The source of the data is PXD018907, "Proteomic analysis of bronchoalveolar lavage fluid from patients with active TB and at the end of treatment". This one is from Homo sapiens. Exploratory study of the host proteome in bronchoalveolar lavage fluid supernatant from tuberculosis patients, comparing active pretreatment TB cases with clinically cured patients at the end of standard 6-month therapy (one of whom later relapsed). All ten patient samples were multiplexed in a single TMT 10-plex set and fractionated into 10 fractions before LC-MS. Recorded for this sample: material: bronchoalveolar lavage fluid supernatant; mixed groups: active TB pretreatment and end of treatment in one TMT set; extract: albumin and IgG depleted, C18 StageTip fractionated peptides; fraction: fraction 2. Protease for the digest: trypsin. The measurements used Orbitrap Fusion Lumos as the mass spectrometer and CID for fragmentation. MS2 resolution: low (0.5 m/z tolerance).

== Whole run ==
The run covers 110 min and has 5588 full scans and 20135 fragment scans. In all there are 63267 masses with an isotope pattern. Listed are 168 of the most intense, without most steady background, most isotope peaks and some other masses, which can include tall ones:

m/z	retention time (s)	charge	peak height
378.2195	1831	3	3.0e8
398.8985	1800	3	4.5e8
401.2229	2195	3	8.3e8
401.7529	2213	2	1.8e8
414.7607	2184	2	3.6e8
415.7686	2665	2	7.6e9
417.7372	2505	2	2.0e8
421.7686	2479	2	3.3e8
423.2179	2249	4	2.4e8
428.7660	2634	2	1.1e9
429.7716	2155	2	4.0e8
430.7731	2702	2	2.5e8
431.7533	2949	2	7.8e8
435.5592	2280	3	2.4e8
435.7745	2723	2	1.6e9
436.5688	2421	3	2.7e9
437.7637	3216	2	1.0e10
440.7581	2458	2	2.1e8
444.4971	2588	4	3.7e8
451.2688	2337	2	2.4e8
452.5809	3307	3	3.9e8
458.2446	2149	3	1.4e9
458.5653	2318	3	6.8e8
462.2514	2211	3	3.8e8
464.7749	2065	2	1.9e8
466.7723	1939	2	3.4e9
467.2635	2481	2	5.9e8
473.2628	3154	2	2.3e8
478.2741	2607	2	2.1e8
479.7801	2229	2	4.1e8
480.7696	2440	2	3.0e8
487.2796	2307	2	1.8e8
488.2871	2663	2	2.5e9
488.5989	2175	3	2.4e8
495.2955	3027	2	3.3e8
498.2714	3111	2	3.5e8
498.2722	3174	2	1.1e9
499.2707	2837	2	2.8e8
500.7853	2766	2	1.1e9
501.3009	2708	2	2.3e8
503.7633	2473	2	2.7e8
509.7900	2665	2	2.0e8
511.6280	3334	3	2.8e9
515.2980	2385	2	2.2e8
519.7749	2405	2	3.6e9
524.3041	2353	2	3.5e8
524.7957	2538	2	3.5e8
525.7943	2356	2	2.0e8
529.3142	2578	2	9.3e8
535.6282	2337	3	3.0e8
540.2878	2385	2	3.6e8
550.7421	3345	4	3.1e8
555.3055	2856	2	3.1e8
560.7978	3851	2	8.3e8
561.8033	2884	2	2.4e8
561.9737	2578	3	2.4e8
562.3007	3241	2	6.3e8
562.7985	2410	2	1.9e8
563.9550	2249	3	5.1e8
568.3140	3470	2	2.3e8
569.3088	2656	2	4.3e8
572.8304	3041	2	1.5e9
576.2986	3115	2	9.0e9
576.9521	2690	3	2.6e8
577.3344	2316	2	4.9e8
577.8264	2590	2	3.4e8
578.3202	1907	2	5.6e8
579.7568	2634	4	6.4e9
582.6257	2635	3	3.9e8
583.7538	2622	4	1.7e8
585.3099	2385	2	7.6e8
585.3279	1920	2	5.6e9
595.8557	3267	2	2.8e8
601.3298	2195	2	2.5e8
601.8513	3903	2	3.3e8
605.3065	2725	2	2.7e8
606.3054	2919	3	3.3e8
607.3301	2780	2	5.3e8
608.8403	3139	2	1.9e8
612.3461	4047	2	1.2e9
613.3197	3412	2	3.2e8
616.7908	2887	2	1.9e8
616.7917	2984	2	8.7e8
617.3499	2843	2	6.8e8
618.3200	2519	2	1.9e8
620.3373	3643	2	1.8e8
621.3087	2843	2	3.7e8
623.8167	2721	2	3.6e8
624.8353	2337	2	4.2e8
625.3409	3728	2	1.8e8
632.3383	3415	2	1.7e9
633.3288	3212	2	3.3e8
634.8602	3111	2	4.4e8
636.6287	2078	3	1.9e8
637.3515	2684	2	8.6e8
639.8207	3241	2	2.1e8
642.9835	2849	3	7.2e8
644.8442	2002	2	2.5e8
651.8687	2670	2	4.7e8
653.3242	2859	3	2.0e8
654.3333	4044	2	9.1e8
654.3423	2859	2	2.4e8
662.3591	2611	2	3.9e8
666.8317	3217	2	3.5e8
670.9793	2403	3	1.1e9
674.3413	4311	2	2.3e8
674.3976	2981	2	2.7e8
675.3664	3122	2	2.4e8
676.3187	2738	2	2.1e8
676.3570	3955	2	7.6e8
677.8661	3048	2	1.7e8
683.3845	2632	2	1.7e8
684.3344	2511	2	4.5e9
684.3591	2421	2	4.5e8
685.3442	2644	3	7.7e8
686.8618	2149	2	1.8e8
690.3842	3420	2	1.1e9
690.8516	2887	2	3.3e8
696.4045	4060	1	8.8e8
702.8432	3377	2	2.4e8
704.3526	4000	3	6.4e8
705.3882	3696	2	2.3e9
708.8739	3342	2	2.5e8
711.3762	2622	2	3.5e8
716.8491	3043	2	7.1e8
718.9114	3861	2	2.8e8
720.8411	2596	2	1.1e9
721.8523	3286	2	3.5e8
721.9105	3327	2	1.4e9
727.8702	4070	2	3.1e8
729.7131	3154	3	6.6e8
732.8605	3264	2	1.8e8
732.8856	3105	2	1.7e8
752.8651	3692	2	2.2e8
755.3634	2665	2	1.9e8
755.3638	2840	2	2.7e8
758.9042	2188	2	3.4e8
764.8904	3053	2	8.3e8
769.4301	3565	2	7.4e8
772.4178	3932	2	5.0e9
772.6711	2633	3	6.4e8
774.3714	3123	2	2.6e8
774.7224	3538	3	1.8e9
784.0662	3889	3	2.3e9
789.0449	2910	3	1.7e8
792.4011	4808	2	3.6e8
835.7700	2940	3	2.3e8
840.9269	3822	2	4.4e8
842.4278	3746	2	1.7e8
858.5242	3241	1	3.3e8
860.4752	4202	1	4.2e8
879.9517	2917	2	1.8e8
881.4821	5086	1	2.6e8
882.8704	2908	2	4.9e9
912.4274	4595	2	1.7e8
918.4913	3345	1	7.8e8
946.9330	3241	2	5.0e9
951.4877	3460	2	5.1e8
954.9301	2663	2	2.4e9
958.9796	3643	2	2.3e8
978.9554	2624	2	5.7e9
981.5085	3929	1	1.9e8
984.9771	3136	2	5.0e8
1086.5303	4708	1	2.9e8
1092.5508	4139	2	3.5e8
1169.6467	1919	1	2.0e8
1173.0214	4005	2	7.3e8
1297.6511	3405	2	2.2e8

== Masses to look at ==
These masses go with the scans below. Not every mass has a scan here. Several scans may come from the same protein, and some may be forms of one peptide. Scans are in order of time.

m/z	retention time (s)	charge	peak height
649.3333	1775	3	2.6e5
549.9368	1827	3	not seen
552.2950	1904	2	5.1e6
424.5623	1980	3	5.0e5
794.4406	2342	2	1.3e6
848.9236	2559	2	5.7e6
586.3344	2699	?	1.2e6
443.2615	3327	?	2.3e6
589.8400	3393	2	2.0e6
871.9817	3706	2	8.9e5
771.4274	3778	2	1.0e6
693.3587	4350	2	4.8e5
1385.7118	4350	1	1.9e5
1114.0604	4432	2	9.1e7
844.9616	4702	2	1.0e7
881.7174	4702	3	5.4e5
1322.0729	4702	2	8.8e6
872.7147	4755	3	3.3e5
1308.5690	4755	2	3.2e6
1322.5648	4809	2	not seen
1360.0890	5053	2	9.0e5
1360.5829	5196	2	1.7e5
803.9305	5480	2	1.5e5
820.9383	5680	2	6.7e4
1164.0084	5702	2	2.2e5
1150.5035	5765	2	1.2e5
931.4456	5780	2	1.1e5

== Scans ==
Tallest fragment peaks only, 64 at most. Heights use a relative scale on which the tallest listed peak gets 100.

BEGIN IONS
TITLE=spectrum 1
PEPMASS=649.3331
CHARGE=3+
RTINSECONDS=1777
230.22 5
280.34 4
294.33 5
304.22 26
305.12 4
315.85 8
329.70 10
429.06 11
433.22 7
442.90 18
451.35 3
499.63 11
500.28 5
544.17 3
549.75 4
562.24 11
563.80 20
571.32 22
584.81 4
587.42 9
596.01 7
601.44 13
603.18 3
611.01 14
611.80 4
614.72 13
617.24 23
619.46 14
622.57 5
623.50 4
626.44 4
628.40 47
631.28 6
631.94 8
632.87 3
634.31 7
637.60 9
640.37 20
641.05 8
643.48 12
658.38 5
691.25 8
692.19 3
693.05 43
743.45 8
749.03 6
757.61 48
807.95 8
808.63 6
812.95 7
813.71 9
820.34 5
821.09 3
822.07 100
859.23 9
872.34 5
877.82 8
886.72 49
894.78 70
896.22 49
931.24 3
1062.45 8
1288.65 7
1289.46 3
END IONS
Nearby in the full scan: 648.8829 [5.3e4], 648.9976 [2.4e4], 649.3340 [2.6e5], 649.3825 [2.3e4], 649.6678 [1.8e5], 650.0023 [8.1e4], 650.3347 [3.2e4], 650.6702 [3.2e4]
Best match: (tmt)-K(tmt)APENQEEEEER
Estimated confidence: secure
Protein: Advanced glycosylation end product-specific receptor (AGER, Q15109)
Assigned peaks:
  304.22 y2
  433.22 y3
  562.24 y4
  691.25 y5
  820.34 y6
  1062.45 y8
  1288.65 y10
  587.42 b1
  294.33 b1²⁺
  658.38 b2
  329.70 b2²⁺
  442.90 b4²⁺
  563.80 b6²⁺
  628.40 b7²⁺
  693.05 b8²⁺
  757.61 b9²⁺
  822.07 b10²⁺
  886.72 b11²⁺
  544.17 y4-H2O
  640.37 b2-H2O
  619.46 b7-H2O²⁺
  812.95 b10-H2O²⁺
  643.48 prec-H2O³⁺
  692.19 y5 M+1
  1289.46 y10 M+1

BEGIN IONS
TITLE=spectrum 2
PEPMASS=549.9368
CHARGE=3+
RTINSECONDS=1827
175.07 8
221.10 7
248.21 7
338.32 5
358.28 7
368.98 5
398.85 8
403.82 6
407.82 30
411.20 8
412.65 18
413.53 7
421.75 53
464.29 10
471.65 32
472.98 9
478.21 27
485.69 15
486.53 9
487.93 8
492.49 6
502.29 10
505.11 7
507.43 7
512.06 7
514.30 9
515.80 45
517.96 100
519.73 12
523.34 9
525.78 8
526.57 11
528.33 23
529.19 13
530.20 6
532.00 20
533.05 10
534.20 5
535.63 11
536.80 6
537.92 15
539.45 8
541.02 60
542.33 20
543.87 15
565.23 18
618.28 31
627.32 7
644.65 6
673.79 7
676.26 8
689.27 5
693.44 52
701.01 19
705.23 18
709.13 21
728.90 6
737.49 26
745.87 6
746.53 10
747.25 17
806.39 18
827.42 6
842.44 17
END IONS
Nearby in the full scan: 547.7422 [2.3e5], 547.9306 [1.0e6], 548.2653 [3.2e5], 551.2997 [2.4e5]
Best match: (tmt)-QMESHIQSTSDR
Estimated confidence: secure
Protein: Importin subunit beta-1 (KPNB1, Q14974)
Assigned peaks:
  175.07 y1
  478.21 y4
  565.23 y5
  693.44 y6
  806.39 y7
  403.82 y7²⁺
  515.80 y9²⁺
  358.28 b1
  618.28 b3
  705.23 b4
  842.44 b5
  421.75 b5²⁺
  542.33 b7²⁺
  737.49 b11²⁺
  676.26 y6-NH3
  627.32 b9-H2O²⁺
  543.87 prec-H2O³⁺

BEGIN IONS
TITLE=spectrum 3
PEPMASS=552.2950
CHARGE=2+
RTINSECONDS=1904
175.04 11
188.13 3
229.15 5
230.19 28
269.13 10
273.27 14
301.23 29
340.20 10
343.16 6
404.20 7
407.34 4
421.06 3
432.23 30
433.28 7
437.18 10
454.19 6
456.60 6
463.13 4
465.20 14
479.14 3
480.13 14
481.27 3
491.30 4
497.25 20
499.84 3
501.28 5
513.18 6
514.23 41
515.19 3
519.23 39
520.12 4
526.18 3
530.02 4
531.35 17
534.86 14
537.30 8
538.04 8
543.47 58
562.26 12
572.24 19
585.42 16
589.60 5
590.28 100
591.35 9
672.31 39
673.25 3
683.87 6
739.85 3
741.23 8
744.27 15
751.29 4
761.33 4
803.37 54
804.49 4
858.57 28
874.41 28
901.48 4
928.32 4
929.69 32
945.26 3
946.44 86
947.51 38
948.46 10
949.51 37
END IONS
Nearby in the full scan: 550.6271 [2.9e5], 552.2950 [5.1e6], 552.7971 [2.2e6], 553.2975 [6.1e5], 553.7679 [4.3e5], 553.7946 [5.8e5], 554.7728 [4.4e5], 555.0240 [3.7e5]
Best match: (tmt)-AMSAPGNAR
Estimated confidence: secure
Protein: Scavenger receptor cysteine-rich domain-containing protein DMBT1 (DMBT1, Q9UGM3)
Assigned peaks:
  175.04 y1
  514.23 y5
  585.42 y6
  672.31 y7
  803.37 y8
  301.23 b1
  432.23 b2
  519.23 b3
  590.28 b4
  744.27 b6
  858.57 b7
  229.15 y2-NH3
  343.16 y3-NH3
  497.25 y5-NH3
  501.28 b3-H2O
  572.24 b4-H2O
  273.27 a1
  404.20 a2
  491.30 a3
  901.48 a8
  543.47 prec-H2O²⁺
  433.28 b2 M+1
  515.19 y5 M+1
  520.12 b3 M+1
  591.35 b4 M+1
  673.25 y7 M+1
  804.49 y8 M+1

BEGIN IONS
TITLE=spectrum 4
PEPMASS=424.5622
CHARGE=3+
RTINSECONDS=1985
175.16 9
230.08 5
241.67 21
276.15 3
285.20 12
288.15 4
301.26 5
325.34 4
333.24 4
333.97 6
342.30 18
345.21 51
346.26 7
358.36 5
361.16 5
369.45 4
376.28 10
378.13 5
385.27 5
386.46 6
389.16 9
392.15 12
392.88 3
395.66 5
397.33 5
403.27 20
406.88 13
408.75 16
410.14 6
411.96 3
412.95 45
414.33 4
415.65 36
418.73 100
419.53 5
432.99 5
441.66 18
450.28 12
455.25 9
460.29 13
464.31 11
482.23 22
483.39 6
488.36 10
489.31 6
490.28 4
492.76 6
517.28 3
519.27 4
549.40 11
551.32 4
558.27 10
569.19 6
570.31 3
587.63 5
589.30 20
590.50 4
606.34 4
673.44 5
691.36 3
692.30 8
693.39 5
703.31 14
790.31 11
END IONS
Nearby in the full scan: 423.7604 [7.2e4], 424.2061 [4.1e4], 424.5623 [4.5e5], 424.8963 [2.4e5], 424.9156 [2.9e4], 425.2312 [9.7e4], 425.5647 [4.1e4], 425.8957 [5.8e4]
Best match: (tmt)-MVENSHGLR
Estimated confidence: secure
Protein: Complement C4-B (C4B, P0C0L5) (or a close relative)
Assigned peaks:
  175.16 y1
  288.15 y2
  345.21 y3
  482.23 y4
  241.67 y4²⁺
  285.20 y5²⁺
  342.30 y6²⁺
  406.88 y7²⁺
  361.16 b1
  460.29 b2
  589.30 b3
  703.31 b4
  790.31 b5
  395.66 b5²⁺
  464.31 b6²⁺
  492.76 b7²⁺
  549.40 b8²⁺
  551.32 y5-H2O
  455.25 b6-H2O²⁺
  418.73 prec-H2O³⁺
  483.39 y4 M+1
  590.50 b3 M+1

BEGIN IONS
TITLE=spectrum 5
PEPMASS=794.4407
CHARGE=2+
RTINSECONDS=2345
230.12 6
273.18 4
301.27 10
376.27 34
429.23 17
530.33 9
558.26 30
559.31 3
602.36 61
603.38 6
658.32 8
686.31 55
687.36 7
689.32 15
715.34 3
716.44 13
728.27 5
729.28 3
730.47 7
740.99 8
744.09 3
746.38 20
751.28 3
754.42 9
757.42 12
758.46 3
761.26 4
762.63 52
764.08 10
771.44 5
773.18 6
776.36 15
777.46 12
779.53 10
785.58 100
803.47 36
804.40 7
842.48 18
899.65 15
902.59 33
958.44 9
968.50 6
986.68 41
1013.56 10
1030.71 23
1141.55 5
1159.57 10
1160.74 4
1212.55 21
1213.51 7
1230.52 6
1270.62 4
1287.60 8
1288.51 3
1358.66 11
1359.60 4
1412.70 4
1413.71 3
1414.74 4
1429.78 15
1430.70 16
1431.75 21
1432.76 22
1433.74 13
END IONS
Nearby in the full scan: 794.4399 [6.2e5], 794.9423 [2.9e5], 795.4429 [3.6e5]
Best match: (tmt)-AQEQVGGSPEK(tmt)
Estimated confidence: secure
Protein: Complement C4-B (C4B, P0C0L5) (or a close relative)
Assigned peaks:
  376.27 y1
  602.36 y3
  689.32 y4
  746.38 y5
  803.47 y6
  902.59 y7
  1030.71 y8
  1159.57 y9
  1287.60 y10
  301.27 b1
  429.23 b2
  558.26 b3
  686.31 b4
  842.48 b6
  986.68 b8
  1212.55 b10
  1013.56 y8-NH3
  1141.55 y9-H2O
  1270.62 y10-NH3
  968.50 b8-H2O
  273.18 a1
  530.33 a3
  658.32 a4
  757.42 a5
  785.58 prec-H2O²⁺
  559.31 b3 M+1
  603.38 y3 M+1
  687.36 b4 M+1
  804.40 y6 M+1
  1160.74 y9 M+1
  1213.51 b10 M+1
  1288.51 y10 M+1

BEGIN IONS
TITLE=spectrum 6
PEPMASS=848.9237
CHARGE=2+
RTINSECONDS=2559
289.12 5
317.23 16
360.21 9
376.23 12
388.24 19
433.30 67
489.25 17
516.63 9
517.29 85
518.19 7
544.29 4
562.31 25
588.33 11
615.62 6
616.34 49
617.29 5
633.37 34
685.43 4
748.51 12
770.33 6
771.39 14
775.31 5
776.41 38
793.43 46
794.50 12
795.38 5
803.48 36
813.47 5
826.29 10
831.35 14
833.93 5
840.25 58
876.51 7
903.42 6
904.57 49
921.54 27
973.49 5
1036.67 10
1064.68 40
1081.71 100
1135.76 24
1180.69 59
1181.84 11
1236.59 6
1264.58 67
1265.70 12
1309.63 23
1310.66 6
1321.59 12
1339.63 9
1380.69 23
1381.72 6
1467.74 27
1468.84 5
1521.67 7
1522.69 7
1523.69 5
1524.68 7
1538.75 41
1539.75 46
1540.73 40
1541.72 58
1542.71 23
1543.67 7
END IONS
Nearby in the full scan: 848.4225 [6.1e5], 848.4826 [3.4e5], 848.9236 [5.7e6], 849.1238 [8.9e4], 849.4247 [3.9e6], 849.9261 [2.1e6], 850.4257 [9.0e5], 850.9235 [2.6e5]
Best match: (tmt)-SAEVC(cam)QC(cam)AEGK(tmt)
Estimated confidence: secure
Protein: Complement C4-B (C4B, P0C0L5) (or a close relative)
Assigned peaks:
  376.23 y1
  433.30 y2
  562.31 y3
  633.37 y4
  793.43 y5
  921.54 y6
  1081.71 y7
  1180.69 y8
  1309.63 y9
  1380.69 y10
  317.23 b1
  388.24 b2
  517.29 b3
  616.34 b4
  776.41 b5
  904.57 b6
  1264.58 b9
  1321.59 b10
  544.29 y3-H2O
  775.31 y5-H2O
  903.42 y6-H2O
  289.12 a1
  360.21 a2
  489.25 a3
  588.33 a4
  876.51 a6
  1236.59 a9
  840.25 prec-H2O²⁺
  518.19 b3 M+1
  617.29 b4 M+1
  794.50 y5 M+1
  1181.84 y8 M+1
  1265.70 b9 M+1
  1310.66 y9 M+1
  1381.72 y10 M+1

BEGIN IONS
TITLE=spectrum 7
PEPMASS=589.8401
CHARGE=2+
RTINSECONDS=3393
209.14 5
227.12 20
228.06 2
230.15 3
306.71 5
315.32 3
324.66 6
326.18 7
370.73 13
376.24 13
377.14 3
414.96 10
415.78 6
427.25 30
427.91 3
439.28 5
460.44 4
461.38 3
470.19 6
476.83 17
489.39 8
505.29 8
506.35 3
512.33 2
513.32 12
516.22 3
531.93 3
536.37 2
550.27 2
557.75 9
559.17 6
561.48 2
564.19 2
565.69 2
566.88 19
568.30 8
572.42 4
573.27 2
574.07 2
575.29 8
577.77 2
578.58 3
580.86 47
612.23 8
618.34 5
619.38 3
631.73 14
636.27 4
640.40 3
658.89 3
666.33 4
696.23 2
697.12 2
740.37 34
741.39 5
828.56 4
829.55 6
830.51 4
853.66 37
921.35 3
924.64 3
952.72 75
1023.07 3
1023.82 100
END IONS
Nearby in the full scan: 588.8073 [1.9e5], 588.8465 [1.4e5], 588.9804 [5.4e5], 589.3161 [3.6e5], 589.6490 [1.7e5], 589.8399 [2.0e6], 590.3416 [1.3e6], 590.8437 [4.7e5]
Best match: (tmt)-GPEVQLVAH
Estimated confidence: secure
Protein: Complement C4-B (C4B, P0C0L5) (or a close relative)
Assigned peaks:
  227.12 y2
  326.18 y3
  439.28 y4
  666.33 y6
  513.32 b3
  612.23 b4
  740.37 b5
  853.66 b6
  952.72 b7
  1023.82 b8
  209.14 y2-H2O
  550.27 y5-NH3
  580.86 prec-H2O²⁺
  741.39 b5 M+1

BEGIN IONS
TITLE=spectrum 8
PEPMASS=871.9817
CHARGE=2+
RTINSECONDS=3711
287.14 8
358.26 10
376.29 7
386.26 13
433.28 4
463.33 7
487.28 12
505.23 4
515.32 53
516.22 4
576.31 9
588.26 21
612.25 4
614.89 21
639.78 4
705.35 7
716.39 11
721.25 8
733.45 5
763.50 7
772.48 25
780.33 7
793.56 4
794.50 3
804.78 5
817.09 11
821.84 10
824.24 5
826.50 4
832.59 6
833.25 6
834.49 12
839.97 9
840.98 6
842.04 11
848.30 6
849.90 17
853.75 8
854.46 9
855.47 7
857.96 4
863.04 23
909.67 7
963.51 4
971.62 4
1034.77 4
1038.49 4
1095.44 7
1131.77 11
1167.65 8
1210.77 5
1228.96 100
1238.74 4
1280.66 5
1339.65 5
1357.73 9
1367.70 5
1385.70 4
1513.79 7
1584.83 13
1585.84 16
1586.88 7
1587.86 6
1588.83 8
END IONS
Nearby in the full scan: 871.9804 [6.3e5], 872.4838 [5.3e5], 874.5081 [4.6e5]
Best match: (tmt)-GVEPPAEEELSK(tmt)
Estimated confidence: secure
Protein: Gamma-parvin (PARVG, Q9HBI0)
Assigned peaks:
  376.29 y1
  463.33 y2
  576.31 y3
  705.35 y4
  834.49 y5
  963.51 y6
  1131.77 y8
  1228.96 y9
  614.89 y9²⁺
  1357.73 y10
  287.14 b1
  386.26 b2
  515.32 b3
  612.25 b4
  780.33 b6
  909.67 b7
  1038.49 b8
  1167.65 b9
  1280.66 b10
  1367.70 b11
  1210.77 y9-H2O
  487.28 a3
  358.26 a2 or y1-H2O
  863.04 prec-H2O²⁺
  516.22 b3 M+1

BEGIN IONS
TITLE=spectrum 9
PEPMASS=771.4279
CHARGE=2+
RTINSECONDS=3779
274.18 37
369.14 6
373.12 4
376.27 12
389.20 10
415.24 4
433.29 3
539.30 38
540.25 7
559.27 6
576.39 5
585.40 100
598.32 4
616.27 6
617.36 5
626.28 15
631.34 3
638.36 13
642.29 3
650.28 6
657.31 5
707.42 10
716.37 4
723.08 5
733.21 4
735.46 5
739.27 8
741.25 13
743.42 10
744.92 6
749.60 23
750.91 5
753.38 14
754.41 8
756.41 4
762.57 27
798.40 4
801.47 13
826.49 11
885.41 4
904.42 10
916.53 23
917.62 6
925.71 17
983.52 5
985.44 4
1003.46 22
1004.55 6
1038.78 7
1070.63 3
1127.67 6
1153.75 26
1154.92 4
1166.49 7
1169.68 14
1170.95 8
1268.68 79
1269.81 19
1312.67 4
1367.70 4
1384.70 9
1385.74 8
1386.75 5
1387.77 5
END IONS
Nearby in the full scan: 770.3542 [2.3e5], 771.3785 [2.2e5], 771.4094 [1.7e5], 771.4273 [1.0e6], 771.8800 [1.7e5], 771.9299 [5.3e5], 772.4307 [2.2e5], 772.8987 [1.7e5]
Best match: (tmt)-GQGSGPIVLDDVR
Estimated confidence: secure
Protein: Scavenger receptor cysteine-rich domain-containing protein DMBT1 (DMBT1, Q9UGM3)
Assigned peaks:
  274.18 y2
  389.20 y3
  617.36 y5
  716.37 y6
  983.52 y9
  1070.63 y10
  1127.67 y11
  415.24 b2
  559.27 b4
  616.27 b5
  826.49 b7
  1038.78 b9
  1153.75 b10
  1268.68 b11
  1367.70 b12
  598.32 b5-H2O
  762.57 prec-H2O²⁺
  1154.92 b10 M+1
  1269.81 b11 M+1

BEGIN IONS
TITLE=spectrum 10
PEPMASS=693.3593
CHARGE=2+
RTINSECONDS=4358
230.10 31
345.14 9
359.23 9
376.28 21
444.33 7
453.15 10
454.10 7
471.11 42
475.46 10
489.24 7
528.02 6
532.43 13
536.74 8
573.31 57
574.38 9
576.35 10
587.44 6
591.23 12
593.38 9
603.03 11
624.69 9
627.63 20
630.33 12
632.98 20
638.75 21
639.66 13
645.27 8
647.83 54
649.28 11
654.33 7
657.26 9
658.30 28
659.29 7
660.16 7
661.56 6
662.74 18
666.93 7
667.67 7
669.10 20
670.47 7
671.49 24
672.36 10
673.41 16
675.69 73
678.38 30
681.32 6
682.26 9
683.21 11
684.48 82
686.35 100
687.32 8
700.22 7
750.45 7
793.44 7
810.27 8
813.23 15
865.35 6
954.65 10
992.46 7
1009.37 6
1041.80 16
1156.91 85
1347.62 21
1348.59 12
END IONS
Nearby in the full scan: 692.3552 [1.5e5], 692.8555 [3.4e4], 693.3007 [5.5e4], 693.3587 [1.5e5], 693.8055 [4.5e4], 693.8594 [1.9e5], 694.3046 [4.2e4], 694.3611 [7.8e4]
Best match: (tmt)-TLEIPGNSDPN
Estimated confidence: secure
Protein: Complement C4-B (C4B, P0C0L5) (or a close relative)
Assigned peaks:
  230.10 y2
  345.14 y3
  603.03 y6
  700.22 y7
  813.23 y8
  444.33 b2
  573.31 b3
  686.35 b4
  954.65 b7
  1041.80 b8
  528.02 y5-H2O
  682.26 y7-H2O
  683.21 y7-NH3
  658.30 a4
  684.48 prec-H2O²⁺
  574.38 b3 M+1
  687.32 b4 M+1

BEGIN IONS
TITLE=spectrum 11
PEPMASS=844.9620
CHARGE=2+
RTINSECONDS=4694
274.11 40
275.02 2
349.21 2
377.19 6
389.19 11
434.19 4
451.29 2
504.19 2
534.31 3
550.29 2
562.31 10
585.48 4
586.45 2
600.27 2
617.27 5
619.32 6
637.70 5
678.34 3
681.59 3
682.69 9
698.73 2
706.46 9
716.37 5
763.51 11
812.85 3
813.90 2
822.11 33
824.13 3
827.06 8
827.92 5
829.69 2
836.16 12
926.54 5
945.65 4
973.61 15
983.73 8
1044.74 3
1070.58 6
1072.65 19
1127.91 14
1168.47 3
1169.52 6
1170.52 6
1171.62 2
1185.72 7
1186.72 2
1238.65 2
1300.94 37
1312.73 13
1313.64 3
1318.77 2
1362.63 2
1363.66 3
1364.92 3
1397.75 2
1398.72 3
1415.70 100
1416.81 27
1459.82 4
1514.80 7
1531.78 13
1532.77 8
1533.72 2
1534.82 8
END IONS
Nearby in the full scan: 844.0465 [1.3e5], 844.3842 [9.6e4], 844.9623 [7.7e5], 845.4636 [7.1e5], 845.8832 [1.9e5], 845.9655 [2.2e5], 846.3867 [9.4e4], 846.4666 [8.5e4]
Compared with scan 9, the neutral mass is about 147.07 Da heavier. The peaks in common include that scan's y2, y3, y5, y6, y9, y10 and y11. Shifted by that mass: scan 9's b2 to 562.31 (b3 here), b4 to 706.46 (b5 here), b5 to 763.51 (b6 here), b7 to 973.61 (b8 here), b9 to 1185.72 (b10 here).
Best match: (tmt)-FGQGSGPIVLDDVR
Estimated confidence: secure
Protein: Scavenger receptor cysteine-rich domain-containing protein DMBT1 (DMBT1, Q9UGM3)
Assigned peaks:
  274.11 y2
  389.19 y3
  504.19 y4
  617.27 y5
  716.37 y6
  926.54 y8
  983.73 y9
  1070.58 y10
  1127.91 y11
  1312.73 y13
  377.19 b1
  434.19 b2
  562.31 b3
  619.32 b4
  706.46 b5
  763.51 b6
  973.61 b8
  1072.65 b9
  1185.72 b10
  1300.94 b11
  1415.70 b12
  1514.80 b13
  1238.65 y12-NH3
  1397.75 b12-H2O
  1398.72 b12-NH3
  349.21 a1
  534.31 a3
  678.34 a5
  945.65 a8
  1044.74 a9
  836.16 prec-H2O²⁺
  1186.72 b10 M+1
  1313.64 y13 M+1
  1416.81 b12 M+1

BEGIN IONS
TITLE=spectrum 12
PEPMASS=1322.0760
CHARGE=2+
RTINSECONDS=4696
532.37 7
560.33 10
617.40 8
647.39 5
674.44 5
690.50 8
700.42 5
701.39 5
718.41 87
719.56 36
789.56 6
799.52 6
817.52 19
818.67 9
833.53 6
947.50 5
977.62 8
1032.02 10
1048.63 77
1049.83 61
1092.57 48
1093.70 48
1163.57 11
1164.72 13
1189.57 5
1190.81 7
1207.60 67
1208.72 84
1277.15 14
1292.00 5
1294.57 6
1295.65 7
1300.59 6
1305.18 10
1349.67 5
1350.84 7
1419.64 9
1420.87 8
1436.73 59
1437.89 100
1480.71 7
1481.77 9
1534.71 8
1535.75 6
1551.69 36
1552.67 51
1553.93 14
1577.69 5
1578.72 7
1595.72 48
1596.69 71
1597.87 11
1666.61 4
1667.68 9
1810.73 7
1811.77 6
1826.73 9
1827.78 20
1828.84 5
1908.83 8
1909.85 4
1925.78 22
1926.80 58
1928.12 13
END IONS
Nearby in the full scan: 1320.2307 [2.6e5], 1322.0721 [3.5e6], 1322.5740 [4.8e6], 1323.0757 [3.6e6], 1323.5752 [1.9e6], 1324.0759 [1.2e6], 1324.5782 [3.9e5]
Best match: (tmt)-GSWGTVC(cam)DDSWDTNDANVVC(cam)R
Estimated confidence: secure
Protein: Scavenger receptor cysteine-rich domain-containing protein DMBT1 (DMBT1, Q9UGM3)
Assigned peaks:
  647.39 y5
  833.53 y7
  947.50 y8
  1048.63 y9
  1163.57 y10
  1349.67 y11
  1436.73 y12
  1551.69 y13
  1666.61 y14
  1826.73 y15
  1925.78 y16
  560.33 b3
  617.40 b4
  817.52 b6
  977.62 b7
  1092.57 b8
  1207.60 b9
  1294.57 b10
  1480.71 b11
  1595.72 b12
  1810.73 b14
  1419.64 y12-NH3
  1534.71 y13-NH3
  799.52 b6-H2O
  1189.57 b9-H2O
  1577.69 b12-H2O
  1578.72 b12-NH3
  532.37 a3
  690.50 a5
  789.56 a6
  718.41 y6 or b5
  1908.83 b15-NH3 or y16-NH3
  818.67 b6 M+1
  1049.83 y9 M+1
  1535.75 y13-NH3 M+1
  1811.77 b14 M+1

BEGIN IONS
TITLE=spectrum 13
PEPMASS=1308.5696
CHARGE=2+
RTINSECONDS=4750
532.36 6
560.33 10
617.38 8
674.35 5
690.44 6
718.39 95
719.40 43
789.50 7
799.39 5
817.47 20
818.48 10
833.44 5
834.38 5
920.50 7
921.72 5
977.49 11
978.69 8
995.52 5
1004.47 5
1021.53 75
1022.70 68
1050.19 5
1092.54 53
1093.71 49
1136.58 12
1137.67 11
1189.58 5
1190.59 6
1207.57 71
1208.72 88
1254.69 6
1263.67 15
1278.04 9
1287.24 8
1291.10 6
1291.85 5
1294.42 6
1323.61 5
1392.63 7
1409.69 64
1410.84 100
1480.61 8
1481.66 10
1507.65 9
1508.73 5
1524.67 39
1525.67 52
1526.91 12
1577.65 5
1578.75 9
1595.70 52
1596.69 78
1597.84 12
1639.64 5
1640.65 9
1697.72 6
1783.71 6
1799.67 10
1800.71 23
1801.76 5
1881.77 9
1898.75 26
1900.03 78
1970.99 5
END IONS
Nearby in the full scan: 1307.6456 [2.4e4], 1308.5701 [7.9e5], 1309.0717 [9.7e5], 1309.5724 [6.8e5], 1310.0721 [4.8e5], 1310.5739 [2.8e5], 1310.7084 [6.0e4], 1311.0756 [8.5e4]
Best match: (tmt)-GSWGTVC(cam)DDSWDTSDANVVC(cam)R
Estimated confidence: secure
Protein: Scavenger receptor cysteine-rich domain-containing protein DMBT1 (DMBT1, Q9UGM3)
Assigned peaks:
  833.44 y7
  920.50 y8
  1021.53 y9
  1136.58 y10
  1409.69 y12
  1524.67 y13
  1639.64 y14
  1799.67 y15
  560.33 b3
  617.38 b4
  817.47 b6
  977.49 b7
  1092.54 b8
  1207.57 b9
  1480.61 b11
  1595.70 b12
  1783.71 b14
  1004.47 y9-NH3
  1392.63 y12-NH3
  1507.65 y13-NH3
  1881.77 y16-NH3
  799.39 b6-H2O
  1189.58 b9-H2O
  1190.59 b9-NH3
  1577.65 b12-H2O
  532.36 a3
  690.44 a5
  789.50 a6
  718.39 y6 or b5
  1898.75 y16 or b15
  818.48 b6 M+1
  1508.73 y13-NH3 M+1

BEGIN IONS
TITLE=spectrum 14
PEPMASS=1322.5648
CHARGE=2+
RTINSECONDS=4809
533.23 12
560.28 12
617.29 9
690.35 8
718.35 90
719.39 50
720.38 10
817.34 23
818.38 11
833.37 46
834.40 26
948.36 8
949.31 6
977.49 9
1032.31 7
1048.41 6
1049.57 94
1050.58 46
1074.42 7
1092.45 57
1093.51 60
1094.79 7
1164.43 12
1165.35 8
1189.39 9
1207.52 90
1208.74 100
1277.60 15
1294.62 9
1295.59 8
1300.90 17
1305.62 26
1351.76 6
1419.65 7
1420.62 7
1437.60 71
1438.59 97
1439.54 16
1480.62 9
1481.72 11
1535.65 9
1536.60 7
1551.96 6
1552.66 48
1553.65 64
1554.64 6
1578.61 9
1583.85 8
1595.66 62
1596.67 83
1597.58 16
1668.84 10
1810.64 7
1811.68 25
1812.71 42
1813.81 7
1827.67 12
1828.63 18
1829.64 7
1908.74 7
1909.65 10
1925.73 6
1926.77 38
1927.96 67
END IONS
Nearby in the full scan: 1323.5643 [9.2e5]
Compared with scan 12, the neutral mass is about 0.98 Da heavier. Shared peaks include scan 12's b3, b4, b7, b8, b9, b10, b11 and b12.
Best match: (tmt)-GSWGTVC(cam)DDSWDTNDAN(deam)VVC(cam)R
Estimated confidence: favoured
Alternative assignments: (tmt)-GSWGTVC(cam)DDSWDTN(deam)DANVVC(cam)R (outside chance)
Protein: Scavenger receptor cysteine-rich domain-containing protein DMBT1 (DMBT1, Q9UGM3)
Assigned peaks under the best match:
  533.23 y4
  834.40 y7
  948.36 y8
  1049.57 y9
  1164.43 y10
  1437.60 y12
  1552.66 y13
  1827.67 y15
  1926.77 y16
  560.28 b3
  617.29 b4
  718.35 b5
  977.49 b7
  1092.45 b8
  1207.52 b9
  1294.62 b10
  1480.62 b11
  1595.66 b12
  1925.73 b15
  1032.31 y9-NH3
  1419.65 y12-H2O
  1420.62 y12-NH3
  1535.65 y13-NH3
  1909.65 y16-NH3
  1074.42 b8-H2O
  1189.39 b9-H2O
  690.35 a5
  817.34 b6 or y7-NH3
  1050.58 y9 M+1
  1165.35 y10 M+1
  1295.59 b10 M+1
  1536.60 y13-NH3 M+1

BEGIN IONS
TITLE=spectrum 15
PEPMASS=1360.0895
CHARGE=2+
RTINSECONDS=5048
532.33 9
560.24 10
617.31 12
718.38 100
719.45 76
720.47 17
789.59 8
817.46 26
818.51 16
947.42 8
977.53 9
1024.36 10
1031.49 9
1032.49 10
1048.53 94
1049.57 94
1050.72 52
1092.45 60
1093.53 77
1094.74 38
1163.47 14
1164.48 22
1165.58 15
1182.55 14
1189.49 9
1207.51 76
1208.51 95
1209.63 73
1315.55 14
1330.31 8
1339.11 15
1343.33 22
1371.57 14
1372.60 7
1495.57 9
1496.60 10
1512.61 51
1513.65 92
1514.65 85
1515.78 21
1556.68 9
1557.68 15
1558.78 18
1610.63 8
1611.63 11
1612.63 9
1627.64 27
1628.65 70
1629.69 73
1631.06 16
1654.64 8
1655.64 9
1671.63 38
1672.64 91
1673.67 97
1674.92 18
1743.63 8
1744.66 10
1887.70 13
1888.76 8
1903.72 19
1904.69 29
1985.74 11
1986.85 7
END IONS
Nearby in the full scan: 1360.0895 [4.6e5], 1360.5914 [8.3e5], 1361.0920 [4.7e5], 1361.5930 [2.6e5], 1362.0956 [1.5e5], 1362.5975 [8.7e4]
Best match: (tmt)-GSWGTVC(cam)DDYWDTNDANVVC(cam)R
Estimated confidence: secure
Protein: Scavenger receptor cysteine-rich domain-containing protein DMBT1 (DMBT1, Q9UGM3)
Assigned peaks:
  947.42 y8
  1048.53 y9
  1163.47 y10
  1512.61 y12
  1627.64 y13
  560.24 b3
  617.31 b4
  817.46 b6
  977.53 b7
  1092.45 b8
  1207.51 b9
  1556.68 b11
  1671.63 b12
  1031.49 y9-NH3
  1495.57 y12-NH3
  1610.63 y13-NH3
  1164.48 y19-H2O²⁺
  1189.49 b9-H2O
  1654.64 b12-NH3
  532.33 a3
  789.59 a6
  718.38 y6 or b5
  818.51 b6 M+1
  1655.64 b12-NH3 M+1

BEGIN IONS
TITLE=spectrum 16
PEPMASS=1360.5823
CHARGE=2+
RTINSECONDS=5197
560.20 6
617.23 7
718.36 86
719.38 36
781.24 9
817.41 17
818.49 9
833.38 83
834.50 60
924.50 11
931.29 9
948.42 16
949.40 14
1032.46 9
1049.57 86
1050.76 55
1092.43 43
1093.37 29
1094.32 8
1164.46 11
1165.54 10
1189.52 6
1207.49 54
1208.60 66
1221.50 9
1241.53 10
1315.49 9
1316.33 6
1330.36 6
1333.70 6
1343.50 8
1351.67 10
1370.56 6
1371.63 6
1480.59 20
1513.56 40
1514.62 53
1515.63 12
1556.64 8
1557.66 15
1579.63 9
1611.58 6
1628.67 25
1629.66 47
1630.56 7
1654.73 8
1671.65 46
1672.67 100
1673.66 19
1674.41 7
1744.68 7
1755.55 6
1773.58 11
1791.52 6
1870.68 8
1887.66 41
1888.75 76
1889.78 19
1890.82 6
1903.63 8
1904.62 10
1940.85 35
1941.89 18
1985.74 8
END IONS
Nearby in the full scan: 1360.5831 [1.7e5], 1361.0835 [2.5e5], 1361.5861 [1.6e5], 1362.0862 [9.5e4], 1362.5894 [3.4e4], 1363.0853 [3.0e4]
Against scan 15, the neutral mass is about 0.99 Da heavier. Recurring here: that scan's b3, b4, b6, b8, b9, b11 and b12.
Best match: (tmt)-GSWGTVC(cam)DDYWDTN(deam)DANVVC(cam)R
Estimated confidence: favoured
Alternative assignments: (tmt)-GSWGTVC(cam)DDYWDTNDAN(deam)VVC(cam)R (outside chance)
Protein: Scavenger receptor cysteine-rich domain-containing protein DMBT1 (DMBT1, Q9UGM3)
Assigned peaks under the best match:
  833.38 y7
  948.42 y8
  1049.57 y9
  1164.46 y10
  1513.56 y12
  1628.67 y13
  1903.63 y15
  560.20 b3
  617.23 b4
  817.41 b6
  1092.43 b8
  1207.49 b9
  1370.56 b10
  1556.64 b11
  1671.65 b12
  1887.66 b14
  931.29 y8-NH3
  1032.46 y9-NH3
  1611.58 y13-NH3
  1208.60 y20-H2O²⁺
  1189.52 b9-H2O
  1654.73 b12-NH3
  1870.68 b14-NH3
  1744.68 a13
  718.36 y6 or b5
  1351.67 prec-H2O²⁺
  818.49 b6 M+1
  1050.76 y9 M+1
  1093.37 b8 M+1
  1165.54 y10 M+1
  1904.62 y15 M+1

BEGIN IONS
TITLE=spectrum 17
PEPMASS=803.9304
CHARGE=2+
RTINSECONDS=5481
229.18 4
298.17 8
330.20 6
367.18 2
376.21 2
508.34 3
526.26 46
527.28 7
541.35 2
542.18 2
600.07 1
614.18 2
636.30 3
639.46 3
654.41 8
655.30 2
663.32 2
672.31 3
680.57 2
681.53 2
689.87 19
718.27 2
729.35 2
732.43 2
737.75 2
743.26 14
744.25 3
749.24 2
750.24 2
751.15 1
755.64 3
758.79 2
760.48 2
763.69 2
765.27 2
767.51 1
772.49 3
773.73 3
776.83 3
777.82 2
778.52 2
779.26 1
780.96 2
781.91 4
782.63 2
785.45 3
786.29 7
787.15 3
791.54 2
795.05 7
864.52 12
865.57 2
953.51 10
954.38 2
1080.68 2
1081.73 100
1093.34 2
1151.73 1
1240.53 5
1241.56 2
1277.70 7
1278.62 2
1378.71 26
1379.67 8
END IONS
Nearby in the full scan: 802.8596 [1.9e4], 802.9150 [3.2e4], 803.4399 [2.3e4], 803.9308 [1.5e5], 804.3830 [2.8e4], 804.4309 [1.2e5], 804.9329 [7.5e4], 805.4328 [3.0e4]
Best match: (tmt)-DDPDAPLQPVTPL
Estimated confidence: secure
Protein: Complement C4-B (C4B, P0C0L5) (or a close relative)
Assigned peaks:
  229.18 y2
  330.20 y3
  526.26 y5
  654.41 y6
  864.52 y8
  672.31 b4
  743.26 b5
  953.51 b7
  1081.73 b8
  1277.70 b10
  1378.71 b11
  508.34 y5-H2O
  636.30 y6-H2O
  795.05 prec-H2O²⁺
  527.28 y5 M+1
  655.30 y6 M+1
  744.25 b5 M+1
  865.57 y8 M+1
  954.38 b7 M+1
  1278.62 b10 M+1
  1379.67 b11 M+1

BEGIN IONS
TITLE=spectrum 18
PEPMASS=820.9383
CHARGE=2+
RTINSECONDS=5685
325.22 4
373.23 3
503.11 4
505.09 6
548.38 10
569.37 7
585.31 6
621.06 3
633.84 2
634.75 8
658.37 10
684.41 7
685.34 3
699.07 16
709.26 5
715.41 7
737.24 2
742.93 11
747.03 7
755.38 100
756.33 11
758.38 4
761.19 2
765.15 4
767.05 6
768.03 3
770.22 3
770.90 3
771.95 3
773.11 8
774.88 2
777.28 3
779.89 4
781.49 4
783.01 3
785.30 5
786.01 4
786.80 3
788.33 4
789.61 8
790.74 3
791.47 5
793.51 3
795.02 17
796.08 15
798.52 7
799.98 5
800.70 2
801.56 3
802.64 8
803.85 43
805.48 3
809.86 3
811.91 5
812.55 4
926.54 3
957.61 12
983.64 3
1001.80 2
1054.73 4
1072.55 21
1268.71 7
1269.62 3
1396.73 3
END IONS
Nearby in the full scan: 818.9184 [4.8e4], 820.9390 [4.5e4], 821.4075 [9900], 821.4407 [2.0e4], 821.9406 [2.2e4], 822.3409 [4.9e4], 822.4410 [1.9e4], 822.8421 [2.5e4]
Best match: (tmt)-GEELGGGQDPVQLL
Estimated confidence: secure
Protein: UBX domain-containing protein 1 (UBXN1, Q04323)
Assigned peaks:
  373.23 y3
  569.37 y5
  684.41 y6
  926.54 y9
  983.64 y10
  658.37 b4
  715.41 b5
  957.61 b8
  1072.55 b9
  1268.71 b11
  1396.73 b12
  755.38 b6-NH3 or b13²⁺
  811.91 prec-H2O²⁺
  685.34 y6 M+1
  1269.62 b11 M+1

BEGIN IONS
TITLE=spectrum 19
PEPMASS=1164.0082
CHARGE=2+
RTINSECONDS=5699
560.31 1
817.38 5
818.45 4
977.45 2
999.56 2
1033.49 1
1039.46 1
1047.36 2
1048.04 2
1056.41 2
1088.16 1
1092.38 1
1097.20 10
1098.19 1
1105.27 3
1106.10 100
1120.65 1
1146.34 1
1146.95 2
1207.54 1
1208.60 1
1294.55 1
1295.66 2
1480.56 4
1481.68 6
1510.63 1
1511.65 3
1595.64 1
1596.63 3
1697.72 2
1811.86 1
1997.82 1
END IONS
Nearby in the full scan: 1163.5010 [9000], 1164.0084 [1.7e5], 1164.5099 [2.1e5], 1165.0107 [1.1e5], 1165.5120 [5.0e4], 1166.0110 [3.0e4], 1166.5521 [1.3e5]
Compared with scan 12, the neutral mass is about 316.14 Da lighter. Shared peaks include that scan's b3, b6, b7, b9, b10, b11 and b12.
Best match: (tmt)-GSWGTVC(cam)DDSWDTNDANVV
Estimated confidence: probable
Protein: Scavenger receptor cysteine-rich domain-containing protein DMBT1 (DMBT1, Q9UGM3)
Assigned peaks:
  560.31 b3
  817.38 b6
  977.45 b7
  1207.54 b9
  1294.55 b10
  1480.56 b11
  1595.64 b12

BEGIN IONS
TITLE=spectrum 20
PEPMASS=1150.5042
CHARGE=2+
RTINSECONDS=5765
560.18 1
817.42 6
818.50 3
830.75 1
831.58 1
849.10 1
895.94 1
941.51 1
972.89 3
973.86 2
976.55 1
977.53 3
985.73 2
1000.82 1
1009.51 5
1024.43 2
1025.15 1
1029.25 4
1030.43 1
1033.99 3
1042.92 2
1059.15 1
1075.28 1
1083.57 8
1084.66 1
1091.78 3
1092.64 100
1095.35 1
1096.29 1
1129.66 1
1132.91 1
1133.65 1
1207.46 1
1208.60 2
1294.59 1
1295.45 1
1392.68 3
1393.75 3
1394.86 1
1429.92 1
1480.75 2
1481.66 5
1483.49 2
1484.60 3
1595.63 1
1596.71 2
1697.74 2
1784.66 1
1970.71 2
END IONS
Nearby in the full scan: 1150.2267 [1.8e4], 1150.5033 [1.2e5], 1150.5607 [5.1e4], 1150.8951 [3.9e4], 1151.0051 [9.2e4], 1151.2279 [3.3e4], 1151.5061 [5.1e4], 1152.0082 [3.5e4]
Relative to scan 13, this peptide measures about 316.13 Da lighter. Shared peaks include that scan's b6, b7, b8 and b11. Shifted by that mass: that scan's y15 to 1483.49 (y13 here).
Best match: (tmt)-GSWGTVC(cam)DDSWDTSDANVV
Estimated confidence: probable
Protein: Scavenger receptor cysteine-rich domain-containing protein DMBT1 (DMBT1, Q9UGM3)
Assigned peaks:
  1483.49 y13
  817.42 b6
  977.53 b7
  1092.64 b8
  1480.75 b11
  818.50 b6 M+1

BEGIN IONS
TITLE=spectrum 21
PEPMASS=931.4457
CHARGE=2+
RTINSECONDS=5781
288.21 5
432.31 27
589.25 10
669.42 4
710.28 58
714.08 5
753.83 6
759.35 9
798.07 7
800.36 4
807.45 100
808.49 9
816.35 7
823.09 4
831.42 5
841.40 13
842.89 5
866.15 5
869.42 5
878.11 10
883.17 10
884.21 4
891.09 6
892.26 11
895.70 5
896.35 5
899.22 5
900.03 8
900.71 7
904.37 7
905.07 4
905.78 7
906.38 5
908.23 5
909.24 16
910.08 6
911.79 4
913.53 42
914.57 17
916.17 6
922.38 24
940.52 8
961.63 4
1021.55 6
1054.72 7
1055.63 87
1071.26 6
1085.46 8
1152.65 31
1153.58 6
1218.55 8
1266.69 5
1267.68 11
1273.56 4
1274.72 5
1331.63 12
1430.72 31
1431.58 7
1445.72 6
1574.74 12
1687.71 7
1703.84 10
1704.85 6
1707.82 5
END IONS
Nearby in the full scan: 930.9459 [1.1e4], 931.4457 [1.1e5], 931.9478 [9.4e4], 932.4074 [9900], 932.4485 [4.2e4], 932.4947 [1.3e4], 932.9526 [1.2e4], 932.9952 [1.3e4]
Best match: (tmt)-SDYDMVDYLNELR
Estimated confidence: secure
Protein: Importin subunit beta-1 (KPNB1, Q14974)
Assigned peaks:
  288.21 y2
  807.45 y6
  1021.55 y8
  1152.65 y9
  1267.68 y10
  1430.72 y11
  432.31 b2
  710.28 b4
  841.40 b5
  940.52 b6
  1055.63 b7
  1218.55 b8
  1331.63 b9
  1445.72 b10
  1574.74 b11
  1687.71 b12
  808.49 y6 M+1
  1153.58 y9 M+1
  1431.58 y11 M+1

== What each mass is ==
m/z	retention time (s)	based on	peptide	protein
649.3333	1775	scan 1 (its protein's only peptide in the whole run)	(tmt)-K(tmt)APENQEEEEER	AGER (rests on one peptide)
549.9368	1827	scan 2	(tmt)-QMESHIQSTSDR	KPNB1
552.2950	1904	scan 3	(tmt)-AMSAPGNAR	DMBT1
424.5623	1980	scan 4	(tmt)-MVENSHGLR	C4B (or a close relative)
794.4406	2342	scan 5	(tmt)-AQEQVGGSPEK(tmt)	C4B (or a close relative)
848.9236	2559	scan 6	(tmt)-SAEVC(cam)QC(cam)AEGK(tmt)	C4B (or a close relative)
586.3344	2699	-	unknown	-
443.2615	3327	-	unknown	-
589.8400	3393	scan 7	(tmt)-GPEVQLVAH	C4B (or a close relative)
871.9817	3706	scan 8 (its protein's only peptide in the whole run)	(tmt)-GVEPPAEEELSK(tmt)	PARVG (rests on one peptide)
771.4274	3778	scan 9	(tmt)-GQGSGPIVLDDVR	DMBT1
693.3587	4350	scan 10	(tmt)-TLEIPGNSDPN	C4B (or a close relative)
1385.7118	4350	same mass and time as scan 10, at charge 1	(tmt)-TLEIPGNSDPN	C4B (or a close relative)
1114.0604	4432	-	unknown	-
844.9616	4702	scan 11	(tmt)-FGQGSGPIVLDDVR	DMBT1
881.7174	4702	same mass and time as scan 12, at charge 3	(tmt)-GSWGTVC(cam)DDSWDTNDANVVC(cam)R	DMBT1
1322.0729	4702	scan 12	(tmt)-GSWGTVC(cam)DDSWDTNDANVVC(cam)R	DMBT1
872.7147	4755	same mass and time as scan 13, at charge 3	(tmt)-GSWGTVC(cam)DDSWDTSDANVVC(cam)R	DMBT1
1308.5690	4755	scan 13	(tmt)-GSWGTVC(cam)DDSWDTSDANVVC(cam)R	DMBT1
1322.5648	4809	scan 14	(tmt)-GSWGTVC(cam)DDSWDTNDAN(deam)VVC(cam)R (site uncertain)	DMBT1
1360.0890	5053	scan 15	(tmt)-GSWGTVC(cam)DDYWDTNDANVVC(cam)R	DMBT1
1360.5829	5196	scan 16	(tmt)-GSWGTVC(cam)DDYWDTN(deam)DANVVC(cam)R (site uncertain)	DMBT1
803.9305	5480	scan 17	(tmt)-DDPDAPLQPVTPL	C4B (or a close relative)
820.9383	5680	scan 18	(tmt)-GEELGGGQDPVQLL	UBXN1
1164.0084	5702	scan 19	(tmt)-GSWGTVC(cam)DDSWDTNDANVV	DMBT1
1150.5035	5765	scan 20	(tmt)-GSWGTVC(cam)DDSWDTSDANVV	DMBT1
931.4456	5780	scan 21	(tmt)-SDYDMVDYLNELR	KPNB1

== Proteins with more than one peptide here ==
- Scans 2 and 21: 2 peptides of Importin subunit beta-1 (KPNB1, Q14974). These scans cover residues 563-574 and 750-762 of its 876 residues.
- Scans 3, 9, 11, 12, 13, 14, 15, 16, 19 and 20: 8 peptides of Scavenger receptor cysteine-rich domain-containing protein DMBT1 (DMBT1, Q9UGM3). These scans cover residues 121-141, 253-273, 289-302, 382-402 and 1039-1047 of its 2413 residues.
- Scans 4, 5, 6, 7, 10 and 17: 6 peptides of Complement C4-B (C4B, P0C0L5). These scans cover residues 105-113, 177-185, 957-967, 1089-1099, 1429-1441 and 1584-1594 of its 1744 residues. Each could also come from a close relative.